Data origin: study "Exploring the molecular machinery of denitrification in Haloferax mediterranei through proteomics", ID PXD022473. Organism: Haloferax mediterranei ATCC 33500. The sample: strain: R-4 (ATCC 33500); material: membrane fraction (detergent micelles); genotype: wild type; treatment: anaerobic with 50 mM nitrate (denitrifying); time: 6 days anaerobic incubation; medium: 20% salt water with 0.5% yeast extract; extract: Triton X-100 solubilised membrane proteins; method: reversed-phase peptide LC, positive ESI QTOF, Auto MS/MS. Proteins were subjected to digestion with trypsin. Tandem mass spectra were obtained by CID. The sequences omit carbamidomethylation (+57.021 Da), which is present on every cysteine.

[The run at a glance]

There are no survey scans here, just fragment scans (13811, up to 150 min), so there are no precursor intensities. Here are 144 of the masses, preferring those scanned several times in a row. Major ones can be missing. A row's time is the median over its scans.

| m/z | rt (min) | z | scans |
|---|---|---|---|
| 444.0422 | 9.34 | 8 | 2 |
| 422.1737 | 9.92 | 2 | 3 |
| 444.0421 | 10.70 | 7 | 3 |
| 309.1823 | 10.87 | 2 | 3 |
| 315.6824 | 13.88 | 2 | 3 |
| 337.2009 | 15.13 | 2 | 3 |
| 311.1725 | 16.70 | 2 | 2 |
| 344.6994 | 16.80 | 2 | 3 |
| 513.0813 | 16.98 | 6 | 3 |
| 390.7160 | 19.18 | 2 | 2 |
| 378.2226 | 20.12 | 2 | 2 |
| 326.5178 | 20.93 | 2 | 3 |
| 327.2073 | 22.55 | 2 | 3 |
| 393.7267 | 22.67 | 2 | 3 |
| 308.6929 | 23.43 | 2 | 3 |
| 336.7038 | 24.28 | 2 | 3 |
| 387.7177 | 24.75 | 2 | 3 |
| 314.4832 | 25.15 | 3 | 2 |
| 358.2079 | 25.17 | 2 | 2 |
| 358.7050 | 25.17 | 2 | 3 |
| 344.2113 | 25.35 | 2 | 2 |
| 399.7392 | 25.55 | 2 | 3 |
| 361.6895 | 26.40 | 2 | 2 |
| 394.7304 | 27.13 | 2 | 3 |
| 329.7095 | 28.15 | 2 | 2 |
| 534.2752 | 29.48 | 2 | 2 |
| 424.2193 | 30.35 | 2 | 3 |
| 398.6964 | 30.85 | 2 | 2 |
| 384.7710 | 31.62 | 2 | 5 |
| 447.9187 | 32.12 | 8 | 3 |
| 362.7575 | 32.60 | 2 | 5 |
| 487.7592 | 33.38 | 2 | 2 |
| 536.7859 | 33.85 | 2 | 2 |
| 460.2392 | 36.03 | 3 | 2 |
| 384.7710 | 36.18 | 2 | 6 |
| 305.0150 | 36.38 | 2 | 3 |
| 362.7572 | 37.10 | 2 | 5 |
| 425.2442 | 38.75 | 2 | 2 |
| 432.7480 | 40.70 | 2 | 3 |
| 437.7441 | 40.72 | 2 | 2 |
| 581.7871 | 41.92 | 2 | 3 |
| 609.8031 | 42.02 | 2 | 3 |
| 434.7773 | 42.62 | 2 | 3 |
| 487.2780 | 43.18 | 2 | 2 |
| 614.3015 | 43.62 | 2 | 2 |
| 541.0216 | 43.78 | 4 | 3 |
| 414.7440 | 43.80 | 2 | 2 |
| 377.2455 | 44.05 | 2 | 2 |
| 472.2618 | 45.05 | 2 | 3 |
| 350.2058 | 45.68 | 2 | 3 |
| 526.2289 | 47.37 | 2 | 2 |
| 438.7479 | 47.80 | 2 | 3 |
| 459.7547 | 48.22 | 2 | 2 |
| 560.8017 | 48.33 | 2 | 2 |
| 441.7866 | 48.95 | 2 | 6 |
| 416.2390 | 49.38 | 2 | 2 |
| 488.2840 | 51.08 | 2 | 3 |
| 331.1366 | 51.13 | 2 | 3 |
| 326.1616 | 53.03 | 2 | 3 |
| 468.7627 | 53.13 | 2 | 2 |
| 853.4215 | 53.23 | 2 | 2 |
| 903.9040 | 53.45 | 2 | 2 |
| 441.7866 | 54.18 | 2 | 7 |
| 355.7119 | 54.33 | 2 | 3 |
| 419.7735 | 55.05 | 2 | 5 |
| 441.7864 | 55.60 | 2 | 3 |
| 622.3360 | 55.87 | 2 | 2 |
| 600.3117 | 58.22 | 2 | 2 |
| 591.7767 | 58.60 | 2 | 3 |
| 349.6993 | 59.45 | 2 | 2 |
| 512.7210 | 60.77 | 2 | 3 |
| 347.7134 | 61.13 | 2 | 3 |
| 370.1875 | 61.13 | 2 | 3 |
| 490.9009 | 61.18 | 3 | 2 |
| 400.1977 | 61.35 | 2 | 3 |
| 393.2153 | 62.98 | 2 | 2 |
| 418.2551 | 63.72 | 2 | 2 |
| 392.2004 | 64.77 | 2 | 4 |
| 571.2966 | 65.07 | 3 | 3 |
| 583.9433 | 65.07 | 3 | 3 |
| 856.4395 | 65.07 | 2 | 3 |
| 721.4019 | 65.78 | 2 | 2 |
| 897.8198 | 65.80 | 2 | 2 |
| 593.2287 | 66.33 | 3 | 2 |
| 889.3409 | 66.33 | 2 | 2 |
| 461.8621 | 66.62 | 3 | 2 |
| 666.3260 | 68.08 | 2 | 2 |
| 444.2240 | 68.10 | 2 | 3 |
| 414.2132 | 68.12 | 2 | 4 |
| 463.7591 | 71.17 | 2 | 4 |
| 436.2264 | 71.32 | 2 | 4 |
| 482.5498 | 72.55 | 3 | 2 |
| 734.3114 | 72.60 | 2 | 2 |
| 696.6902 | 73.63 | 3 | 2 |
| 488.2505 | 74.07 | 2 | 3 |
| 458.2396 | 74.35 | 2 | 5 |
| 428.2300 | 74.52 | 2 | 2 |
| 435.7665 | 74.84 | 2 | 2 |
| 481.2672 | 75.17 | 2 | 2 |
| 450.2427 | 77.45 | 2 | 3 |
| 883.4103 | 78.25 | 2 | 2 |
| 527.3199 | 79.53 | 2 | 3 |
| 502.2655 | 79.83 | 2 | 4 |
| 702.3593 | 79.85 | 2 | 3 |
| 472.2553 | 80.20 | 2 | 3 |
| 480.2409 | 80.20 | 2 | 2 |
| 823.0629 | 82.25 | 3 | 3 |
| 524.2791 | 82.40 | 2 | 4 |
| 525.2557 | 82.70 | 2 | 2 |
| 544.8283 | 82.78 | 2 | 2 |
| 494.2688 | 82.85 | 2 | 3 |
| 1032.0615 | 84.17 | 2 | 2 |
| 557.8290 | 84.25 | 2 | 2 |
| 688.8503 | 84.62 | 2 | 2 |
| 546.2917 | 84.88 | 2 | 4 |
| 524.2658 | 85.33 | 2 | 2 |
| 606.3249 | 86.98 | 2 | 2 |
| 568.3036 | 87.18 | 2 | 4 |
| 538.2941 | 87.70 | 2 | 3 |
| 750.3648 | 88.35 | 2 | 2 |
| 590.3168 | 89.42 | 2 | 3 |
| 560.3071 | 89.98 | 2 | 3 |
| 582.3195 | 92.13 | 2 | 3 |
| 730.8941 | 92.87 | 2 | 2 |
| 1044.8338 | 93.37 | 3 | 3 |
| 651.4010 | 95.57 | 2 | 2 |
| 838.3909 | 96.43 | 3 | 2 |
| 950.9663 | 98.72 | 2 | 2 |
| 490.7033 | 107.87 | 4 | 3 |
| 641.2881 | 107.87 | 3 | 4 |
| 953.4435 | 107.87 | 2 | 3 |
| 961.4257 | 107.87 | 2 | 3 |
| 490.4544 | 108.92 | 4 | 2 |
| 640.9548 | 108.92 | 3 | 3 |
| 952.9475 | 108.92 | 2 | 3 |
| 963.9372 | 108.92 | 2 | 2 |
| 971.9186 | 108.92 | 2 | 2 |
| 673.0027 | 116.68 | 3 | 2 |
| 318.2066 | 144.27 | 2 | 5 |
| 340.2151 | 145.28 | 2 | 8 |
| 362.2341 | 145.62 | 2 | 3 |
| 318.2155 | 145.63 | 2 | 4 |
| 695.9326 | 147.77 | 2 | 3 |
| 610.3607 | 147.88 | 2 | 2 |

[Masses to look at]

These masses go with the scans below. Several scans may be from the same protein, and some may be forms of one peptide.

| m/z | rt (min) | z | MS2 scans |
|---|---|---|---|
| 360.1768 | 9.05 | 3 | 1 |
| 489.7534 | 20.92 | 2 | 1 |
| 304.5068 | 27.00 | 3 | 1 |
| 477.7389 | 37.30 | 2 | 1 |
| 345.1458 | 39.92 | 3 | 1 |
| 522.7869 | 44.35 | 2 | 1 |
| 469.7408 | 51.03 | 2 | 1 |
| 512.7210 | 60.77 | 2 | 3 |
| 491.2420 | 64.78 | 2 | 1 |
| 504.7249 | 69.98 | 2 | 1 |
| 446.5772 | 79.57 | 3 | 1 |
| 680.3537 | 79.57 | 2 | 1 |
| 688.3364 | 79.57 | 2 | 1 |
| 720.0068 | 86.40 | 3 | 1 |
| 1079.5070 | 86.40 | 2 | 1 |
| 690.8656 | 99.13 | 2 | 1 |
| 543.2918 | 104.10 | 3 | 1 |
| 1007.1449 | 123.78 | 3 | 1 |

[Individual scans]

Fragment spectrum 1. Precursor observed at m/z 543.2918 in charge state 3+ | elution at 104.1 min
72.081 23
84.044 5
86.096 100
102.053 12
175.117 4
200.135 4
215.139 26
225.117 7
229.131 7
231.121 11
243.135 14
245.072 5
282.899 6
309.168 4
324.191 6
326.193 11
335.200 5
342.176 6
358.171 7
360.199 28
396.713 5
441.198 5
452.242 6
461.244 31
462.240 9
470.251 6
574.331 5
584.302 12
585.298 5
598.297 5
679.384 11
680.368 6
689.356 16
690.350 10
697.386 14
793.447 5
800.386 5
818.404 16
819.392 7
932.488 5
Ion assignments: y_1 at 175.117; y_3 at 360.199; y_4 at 461.244; y_5 at 574.331; y_6 at 689.356; y_7 at 818.404; b_2 at 243.135; b_5 at 584.302; b_6 at 697.386; y_7-H2O at 800.386; b_3-H2O at 324.191; b_4-H2O at 452.242; b_6-H2O at 679.384; b_6-NH3 at 680.368; b_7-NH3 at 793.447; a_2 at 215.139; int. VQN at 342.176; immonium V at 72.081; immonium E-H2O at 84.044; immonium L/I at 86.096
Best hit: EIVQNILEDLTGQR [60%]; else ELVQNILEDLTGQR [35%]

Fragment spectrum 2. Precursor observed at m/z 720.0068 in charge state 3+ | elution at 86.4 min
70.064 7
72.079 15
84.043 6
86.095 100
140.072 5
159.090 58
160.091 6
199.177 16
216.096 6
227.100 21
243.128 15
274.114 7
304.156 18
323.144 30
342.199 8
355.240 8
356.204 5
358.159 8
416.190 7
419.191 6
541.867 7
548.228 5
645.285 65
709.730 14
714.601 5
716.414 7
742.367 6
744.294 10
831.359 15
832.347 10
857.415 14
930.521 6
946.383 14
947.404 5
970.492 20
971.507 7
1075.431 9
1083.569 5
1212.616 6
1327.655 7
Ion assignments: y_2 at 304.156; y_3 at 419.191; y_4 at 548.228; y_5 at 645.285; y_5 2+ at 323.144; y_6 at 831.359; y_6 2+ at 416.190; y_7 at 946.383; y_8 at 1075.431; b_3 at 355.240; b_7 at 857.415; b_8 at 970.492; b_9 at 1083.569; b_10 at 1212.616; b_11 at 1327.655; a_2 at 199.177; int. PE at 227.100; int. DLL at 342.199; int. LED at 358.159; immonium P at 70.064; immonium V at 72.079; immonium E-H2O at 84.043; immonium L/I at 86.095; immonium W at 159.090; immonium W M+1 at 160.091
Best hit: IIQQCVDLLEDWPEDER [99%]

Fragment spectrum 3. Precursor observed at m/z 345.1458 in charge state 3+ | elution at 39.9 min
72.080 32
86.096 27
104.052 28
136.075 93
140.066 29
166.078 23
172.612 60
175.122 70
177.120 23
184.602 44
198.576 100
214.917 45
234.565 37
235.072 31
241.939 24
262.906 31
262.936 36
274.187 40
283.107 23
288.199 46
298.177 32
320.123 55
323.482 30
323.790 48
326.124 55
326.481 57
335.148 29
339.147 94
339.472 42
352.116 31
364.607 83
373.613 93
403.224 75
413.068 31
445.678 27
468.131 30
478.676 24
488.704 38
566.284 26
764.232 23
Ion assignments: y_2 at 288.199; y_3 at 403.224; y_4 at 566.284; y_8 2+ at 488.704; b_5 at 468.131; precursor-H2O 3+ at 339.147; precursor-NH3 3+ at 339.472; immonium L/I at 86.096; immonium Y at 136.075
Best hit: GSGIDYDLR + a calcium ion in place of two protons (+37.947 Da) (site open) [90%]

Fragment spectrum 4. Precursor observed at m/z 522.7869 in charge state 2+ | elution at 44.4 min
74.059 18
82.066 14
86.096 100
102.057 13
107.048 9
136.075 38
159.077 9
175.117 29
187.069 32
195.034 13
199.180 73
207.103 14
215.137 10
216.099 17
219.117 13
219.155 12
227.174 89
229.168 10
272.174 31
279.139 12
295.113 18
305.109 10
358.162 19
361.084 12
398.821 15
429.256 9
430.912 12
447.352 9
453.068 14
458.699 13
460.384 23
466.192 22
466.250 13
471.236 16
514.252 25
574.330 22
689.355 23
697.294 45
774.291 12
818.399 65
Ion assignments: y_1 at 175.117; y_5 at 574.330; y_6 at 689.355; y_7 at 818.399; y_8 2+ at 466.250; b_2 at 227.174; b_4 at 471.236; a_2 at 199.180; int. TG at 159.077; int. LT at 215.137; int. LED at 358.162; immonium T at 74.059; immonium L/I at 86.096
Best hit: ILEDLTGQR [99%]

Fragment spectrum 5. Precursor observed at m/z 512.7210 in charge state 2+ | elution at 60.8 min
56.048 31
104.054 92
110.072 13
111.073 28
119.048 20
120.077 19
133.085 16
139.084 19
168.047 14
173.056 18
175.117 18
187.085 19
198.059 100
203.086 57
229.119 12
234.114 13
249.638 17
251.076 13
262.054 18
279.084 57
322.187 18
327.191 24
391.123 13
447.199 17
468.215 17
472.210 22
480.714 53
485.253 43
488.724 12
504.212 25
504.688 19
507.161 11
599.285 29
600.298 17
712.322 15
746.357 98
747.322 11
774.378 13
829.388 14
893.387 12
Ion assignments: y_1 at 175.117; y_2 at 322.187; y_3 at 485.253; y_4 at 599.285; y_5 at 746.357; y_6 at 893.387; y_6 2+ at 447.199; b_2 at 279.084; y_3-NH3 at 468.215; y_6-CH4SO at 829.388; precursor-NH3 2+ at 504.212; immonium M at 104.054; immonium F at 120.077
Best hit: MM(ox)FNYFR [99%]

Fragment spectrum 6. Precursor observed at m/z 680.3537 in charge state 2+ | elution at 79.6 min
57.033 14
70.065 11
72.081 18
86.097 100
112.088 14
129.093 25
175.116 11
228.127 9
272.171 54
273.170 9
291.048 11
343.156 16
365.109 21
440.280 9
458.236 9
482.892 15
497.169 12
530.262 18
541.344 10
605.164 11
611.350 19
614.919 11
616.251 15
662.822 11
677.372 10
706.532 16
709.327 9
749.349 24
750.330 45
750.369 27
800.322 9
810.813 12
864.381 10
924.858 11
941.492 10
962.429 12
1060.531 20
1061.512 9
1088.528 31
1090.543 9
Ion assignments: nothing assigned
Best hit: no reliable match

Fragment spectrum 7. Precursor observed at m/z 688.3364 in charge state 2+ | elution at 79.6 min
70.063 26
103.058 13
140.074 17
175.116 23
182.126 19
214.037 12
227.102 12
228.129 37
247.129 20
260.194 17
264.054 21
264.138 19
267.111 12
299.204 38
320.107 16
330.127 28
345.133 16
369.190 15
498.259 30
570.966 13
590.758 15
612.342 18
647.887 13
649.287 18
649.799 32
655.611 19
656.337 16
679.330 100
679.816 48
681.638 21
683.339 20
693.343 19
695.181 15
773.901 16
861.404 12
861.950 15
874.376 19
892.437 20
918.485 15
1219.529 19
Ion assignments: nothing assigned
Best hit: unassigned

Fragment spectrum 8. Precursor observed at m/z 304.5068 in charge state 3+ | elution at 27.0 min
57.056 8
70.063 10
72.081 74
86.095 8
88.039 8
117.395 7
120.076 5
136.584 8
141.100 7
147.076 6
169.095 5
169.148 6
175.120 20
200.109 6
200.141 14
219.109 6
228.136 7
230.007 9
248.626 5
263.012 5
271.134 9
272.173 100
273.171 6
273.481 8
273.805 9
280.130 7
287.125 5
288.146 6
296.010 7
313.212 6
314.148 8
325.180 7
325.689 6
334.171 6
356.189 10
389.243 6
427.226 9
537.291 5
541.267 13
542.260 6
Ion assignments: y_1 at 175.120; y_2 at 272.173; b_2 at 228.136; b_3 at 356.189; b_4 at 427.226; b_5 at 541.267; a_2 at 200.141; immonium P at 70.063; immonium V at 72.081; immonium L/I at 86.095
Best hit: NIQANVPR [99%]

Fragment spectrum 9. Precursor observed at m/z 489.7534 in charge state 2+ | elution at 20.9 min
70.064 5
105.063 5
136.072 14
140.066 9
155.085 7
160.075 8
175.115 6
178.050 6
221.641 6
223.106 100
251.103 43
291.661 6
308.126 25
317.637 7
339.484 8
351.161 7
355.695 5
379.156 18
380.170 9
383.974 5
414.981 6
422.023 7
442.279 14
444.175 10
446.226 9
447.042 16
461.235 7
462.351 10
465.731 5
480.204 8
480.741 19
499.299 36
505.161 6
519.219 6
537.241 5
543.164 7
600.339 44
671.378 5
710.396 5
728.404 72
Ion assignments: y_4 at 442.279; y_5 at 499.299; y_6 at 600.339; y_7 at 671.378; y_8 at 728.404; b_2 at 251.103; b_3 at 308.126; b_4 at 379.156; b_5 at 480.204; b_6 at 537.241; y_8-H2O at 710.396; y_8-H2O 2+ at 355.695; b_6-H2O at 519.219; a_2 at 223.106; precursor-H2O 2+ at 480.741; immonium P at 70.064
Best hit: SYGATGPVAR [99%]

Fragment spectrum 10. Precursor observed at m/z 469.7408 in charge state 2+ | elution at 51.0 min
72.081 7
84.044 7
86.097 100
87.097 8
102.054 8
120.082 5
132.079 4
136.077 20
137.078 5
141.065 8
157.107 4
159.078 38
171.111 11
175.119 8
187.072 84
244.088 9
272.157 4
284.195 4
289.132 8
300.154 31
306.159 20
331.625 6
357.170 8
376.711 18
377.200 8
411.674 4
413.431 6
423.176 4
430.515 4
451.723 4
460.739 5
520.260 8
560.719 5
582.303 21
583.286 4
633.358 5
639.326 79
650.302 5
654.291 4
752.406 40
Ion assignments: y_1 at 175.119; y_2 at 306.159; y_4 at 582.303; y_5 at 639.326; y_6 at 752.406; y_6 2+ at 376.711; b_2 at 187.072; b_3 at 300.154; b_4 at 357.170; y_1-H2O at 157.107; y_2-NH3 at 289.132; a_2 at 159.078; a_3 at 272.157; precursor-H2O 2+ at 460.739; int. LG at 171.111; int. LGI at 284.195; immonium E-H2O at 84.044; immonium L/I at 86.097; immonium E at 102.054; immonium Y at 136.077
Best hit: GELGIYMR [99%]

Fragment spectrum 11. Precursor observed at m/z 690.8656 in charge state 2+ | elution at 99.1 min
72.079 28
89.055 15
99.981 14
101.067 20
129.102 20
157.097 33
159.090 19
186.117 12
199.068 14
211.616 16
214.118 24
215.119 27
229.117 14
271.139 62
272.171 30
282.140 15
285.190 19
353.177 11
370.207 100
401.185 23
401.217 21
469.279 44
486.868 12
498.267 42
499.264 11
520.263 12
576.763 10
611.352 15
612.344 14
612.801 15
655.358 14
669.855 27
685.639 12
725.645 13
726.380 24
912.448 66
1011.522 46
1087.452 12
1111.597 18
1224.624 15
Ion assignments: y_2 at 272.171; y_3 at 401.217; y_4 at 498.267; y_5 at 611.352; y_6 at 726.380; y_7 at 912.448; y_8 at 1011.522; y_11 at 1224.624; b_1 at 157.097; b_2 at 214.118; b_3 at 271.139; b_4 at 370.207; b_5 at 469.279; b_6 at 655.358; a_1 at 129.102; int. DL at 229.117; immonium V at 72.079; immonium W at 159.090
Best hit: (carb)-LGGVVWDLPEPR [90%]

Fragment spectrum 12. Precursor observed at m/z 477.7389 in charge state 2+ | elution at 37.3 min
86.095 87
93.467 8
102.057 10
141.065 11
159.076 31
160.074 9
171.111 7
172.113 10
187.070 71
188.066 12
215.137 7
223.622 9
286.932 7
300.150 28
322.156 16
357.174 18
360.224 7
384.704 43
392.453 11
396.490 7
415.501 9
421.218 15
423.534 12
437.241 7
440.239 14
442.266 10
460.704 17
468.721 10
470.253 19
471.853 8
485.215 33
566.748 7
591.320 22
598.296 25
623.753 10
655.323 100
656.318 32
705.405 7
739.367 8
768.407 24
Relative to scan 10, the neutral mass is about 16.00 Da heavier. Shared peaks include that scan's b_2, b_3 and b_4. Moved by the same mass, divided by the ion's charge: scan 10's y_2 to 322.156, y_4 to 598.296, y_5 to 655.323, y_6 to 768.407, y_6 2+ to 384.704.
Ion assignments: y_2 at 322.156; y_3 at 485.215; y_4 at 598.296; y_5 at 655.323; y_6 at 768.407; y_6 2+ at 384.704; b_2 at 187.070; b_3 at 300.150; b_4 at 357.174; b_5 at 470.253; y_3-CH4SO at 421.218; y_5-CH4SO at 591.320; a_2 at 159.076; a_5 at 442.266; int. LG at 171.111; immonium L/I at 86.095
Best hit: GELGIYM(ox)R [99%]

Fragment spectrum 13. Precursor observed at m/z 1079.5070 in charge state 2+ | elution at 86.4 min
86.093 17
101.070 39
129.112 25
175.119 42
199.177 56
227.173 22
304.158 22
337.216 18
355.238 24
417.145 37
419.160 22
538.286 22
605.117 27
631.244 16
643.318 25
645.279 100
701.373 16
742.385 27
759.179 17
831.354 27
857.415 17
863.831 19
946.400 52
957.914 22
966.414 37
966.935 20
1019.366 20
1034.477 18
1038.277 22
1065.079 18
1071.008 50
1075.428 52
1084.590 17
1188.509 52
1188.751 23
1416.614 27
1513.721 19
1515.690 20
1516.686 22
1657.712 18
The same neutral mass as scan 2, in a different charge state and at about the same time. Shared peaks include that scan's b_3, b_7, y_2, y_5, y_6, y_7 and y_8.
Ion assignments: y_1 at 175.119; y_2 at 304.158; y_5 at 645.279; y_6 at 831.354; y_7 at 946.400; y_8 at 1075.428; y_9 at 1188.509; y_11 at 1416.614; y_12 at 1515.690; y_15 2+ at 966.414; b_2 at 227.173; b_3 at 355.238; b_5 at 643.318; b_6 at 742.385; b_7 at 857.415; b_12 at 1513.721; y_13-H2O at 1657.712; y_15-NH3 2+ at 957.914; b_3-H2O at 337.216; a_2 at 199.177; precursor-NH3 2+ at 1071.008; immonium L/I at 86.093; immonium Q at 101.070; immonium R at 129.112; y_12 M+1 at 1516.686
Best hit: IIQQCVDLLEDWPEDER [99%]

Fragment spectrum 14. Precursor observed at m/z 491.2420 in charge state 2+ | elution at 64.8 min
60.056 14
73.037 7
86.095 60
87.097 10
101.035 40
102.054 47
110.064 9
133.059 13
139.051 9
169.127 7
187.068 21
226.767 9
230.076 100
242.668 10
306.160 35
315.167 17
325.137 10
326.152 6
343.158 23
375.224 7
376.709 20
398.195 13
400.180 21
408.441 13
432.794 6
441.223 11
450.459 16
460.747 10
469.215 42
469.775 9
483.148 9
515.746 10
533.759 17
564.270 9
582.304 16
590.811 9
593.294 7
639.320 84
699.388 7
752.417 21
Against scan 10, this peptide measures about 43.00 Da heavier. The peaks in common include that scan's y_2, y_4, y_5, y_6 and y_6 2+. Shifted by that mass: that scan's b_2 to 230.076, b_3 to 343.158, b_4 to 400.180.
Ion assignments: y_2 at 306.160; y_3 at 469.215; y_4 at 582.304; y_5 at 639.320; y_6 at 752.417; y_6 2+ at 376.709; y_7 2+ at 441.223; b_1 at 101.035; b_2 at 230.076; b_3 at 343.158; b_4 at 400.180; a_3 at 315.167; immonium L/I at 86.095; immonium E at 102.054
Best hit: (carb)-GELGIYMR [90%]

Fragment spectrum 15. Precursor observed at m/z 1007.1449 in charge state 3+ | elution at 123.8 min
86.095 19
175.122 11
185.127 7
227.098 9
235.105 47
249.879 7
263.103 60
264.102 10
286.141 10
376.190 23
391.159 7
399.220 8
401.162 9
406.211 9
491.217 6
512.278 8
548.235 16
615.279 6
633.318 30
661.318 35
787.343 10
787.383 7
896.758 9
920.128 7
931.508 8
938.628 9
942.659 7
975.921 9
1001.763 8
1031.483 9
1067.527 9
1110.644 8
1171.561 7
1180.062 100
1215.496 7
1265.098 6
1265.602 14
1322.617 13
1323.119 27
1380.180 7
Ion assignments: y_1 at 175.122; y_17 2+ at 1031.483; y_20 2+ at 1180.062; y_22 2+ at 1265.098; y_23 2+ at 1322.617; b_2 at 263.103; b_3 at 376.190; b_4 at 491.217; b_5 at 548.235; b_6 at 661.318; y_20-NH3 2+ at 1171.561; a_2 at 235.105; int. AL at 185.127; int. LDG at 286.141; int. LDGL at 399.220; immonium L/I at 86.095; y_22 2+ M+1 at 1265.602; y_23 2+ M+1 at 1323.119
Best hit: DFLDGLPEALEEYHDMITSNEILQAR [90%]

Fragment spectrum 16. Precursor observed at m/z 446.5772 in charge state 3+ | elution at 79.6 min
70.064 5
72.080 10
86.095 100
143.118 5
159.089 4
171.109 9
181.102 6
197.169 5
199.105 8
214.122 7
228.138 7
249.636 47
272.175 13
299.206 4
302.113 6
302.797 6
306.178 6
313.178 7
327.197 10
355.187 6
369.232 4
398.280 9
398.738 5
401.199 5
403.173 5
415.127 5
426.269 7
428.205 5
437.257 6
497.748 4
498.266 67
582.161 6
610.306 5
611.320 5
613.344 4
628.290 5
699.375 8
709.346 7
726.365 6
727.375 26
Relative to scan 11, this peptide measures about 43.01 Da lighter. Shared peaks include that scan's y_2, y_4 and y_6. Shifted by that mass: scan 11's b_3 to 228.138, b_4 to 327.197, b_5 to 426.269.
Ion assignments: y_2 at 272.175; y_4 at 498.266; y_4 2+ at 249.636; y_5 2+ at 306.178; y_6 at 726.365; b_3 at 228.138; b_4 at 327.197; b_5 at 426.269; b_7 at 727.375; y_6-NH3 at 709.346; y_8-NH3 2+ at 497.748; a_2 at 143.118; a_4 at 299.206; a_7 at 699.375; int. WD at 302.113; immonium P at 70.064; immonium V at 72.080; immonium L/I at 86.095; immonium W at 159.089
Best hit: LGGVVWDLPEPR [99%]

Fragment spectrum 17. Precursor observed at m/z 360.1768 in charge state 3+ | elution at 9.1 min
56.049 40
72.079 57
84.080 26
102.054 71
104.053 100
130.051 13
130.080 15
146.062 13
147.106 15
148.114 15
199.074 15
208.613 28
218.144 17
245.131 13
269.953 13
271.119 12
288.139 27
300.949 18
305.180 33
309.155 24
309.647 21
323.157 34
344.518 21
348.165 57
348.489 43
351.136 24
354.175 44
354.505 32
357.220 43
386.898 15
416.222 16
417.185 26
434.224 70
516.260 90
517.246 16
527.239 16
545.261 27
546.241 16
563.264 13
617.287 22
Ion assignments: y_3 at 305.180; y_4 at 434.224; y_5 at 563.264; b_3 at 417.185; b_4 at 516.260; b_5 2+ at 323.157; y_4-H2O 2+ at 208.613; y_5-H2O at 545.261; y_5-NH3 at 546.241; b_2-NH3 at 271.119; precursor-H2O 3+ at 354.175; precursor-NH3 3+ at 354.505; immonium V at 72.079; immonium K-NH3 at 84.080; immonium E at 102.054; immonium M at 104.053
Best hit: MREVEESAK [90%]

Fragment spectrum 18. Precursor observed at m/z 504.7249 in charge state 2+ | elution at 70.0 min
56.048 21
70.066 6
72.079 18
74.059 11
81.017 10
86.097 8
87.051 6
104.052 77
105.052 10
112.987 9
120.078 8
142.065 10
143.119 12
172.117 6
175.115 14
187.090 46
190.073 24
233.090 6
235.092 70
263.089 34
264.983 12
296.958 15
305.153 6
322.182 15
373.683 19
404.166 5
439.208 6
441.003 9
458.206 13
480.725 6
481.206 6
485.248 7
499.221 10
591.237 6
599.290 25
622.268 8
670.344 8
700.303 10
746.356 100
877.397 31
Relative to scan 5, this peptide measures about 15.99 Da lighter. Recurring here: that scan's y_1, y_2, y_3, y_4 and y_5. Shifted by that mass: that scan's b_2 to 263.089, y_6 to 877.397.
Ion assignments: y_1 at 175.115; y_2 at 322.182; y_3 at 485.248; y_4 at 599.290; y_5 at 746.356; y_5 2+ at 373.683; y_6 at 877.397; b_2 at 263.089; a_2 at 235.092; immonium M at 104.052; immonium F at 120.078
Best hit: MMFNYFR [99%]

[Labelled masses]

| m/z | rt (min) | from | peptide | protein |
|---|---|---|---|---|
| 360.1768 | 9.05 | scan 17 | MREVEESAK | nuoCD |
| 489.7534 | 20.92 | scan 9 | SYGATGPVAR | nuoCD |
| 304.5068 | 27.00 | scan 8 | NIQANVPR | nuoCD |
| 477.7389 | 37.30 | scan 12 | GELGIYM(ox)R | nuoCD |
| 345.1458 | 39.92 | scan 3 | GSGIDYDLR with a calcium ion in place of two protons (+37.947 Da); the site is not settled | nuoCD |
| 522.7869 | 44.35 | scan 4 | ILEDLTGQR | nuoCD |
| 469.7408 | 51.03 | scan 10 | GELGIYMR | nuoCD |
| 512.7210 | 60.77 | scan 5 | MM(ox)FNYFR | nuoCD |
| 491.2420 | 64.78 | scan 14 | (carb)-GELGIYMR | nuoCD |
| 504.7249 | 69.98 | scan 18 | MMFNYFR | nuoCD |
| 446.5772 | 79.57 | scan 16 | LGGVVWDLPEPR | nuoCD |
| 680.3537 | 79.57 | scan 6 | unknown | - |
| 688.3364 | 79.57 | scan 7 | unknown | - |
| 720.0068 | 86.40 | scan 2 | IIQQCVDLLEDWPEDER | nuoCD |
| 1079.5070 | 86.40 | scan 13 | IIQQCVDLLEDWPEDER | nuoCD |
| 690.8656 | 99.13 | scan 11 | (carb)-LGGVVWDLPEPR | nuoCD |
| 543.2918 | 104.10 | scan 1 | EIVQNILEDLTGQR (I or L uncertain) | nuoCD |
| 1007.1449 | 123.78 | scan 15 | DFLDGLPEALEEYHDMITSNEILQAR | nuoCD |

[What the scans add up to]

- Scans 1, 2, 3, 4, 5, 8, 9, 10, 11, 12, 13, 14, 15, 16, 17 and 18: 11 peptides of NADH dehydrogenase, subunit CD (Ubiquinone) (nuoCD, I3R386). These scans cover residues 318-350, 359-384, 398-416, 447-480 and 499-506 of its 557 residues.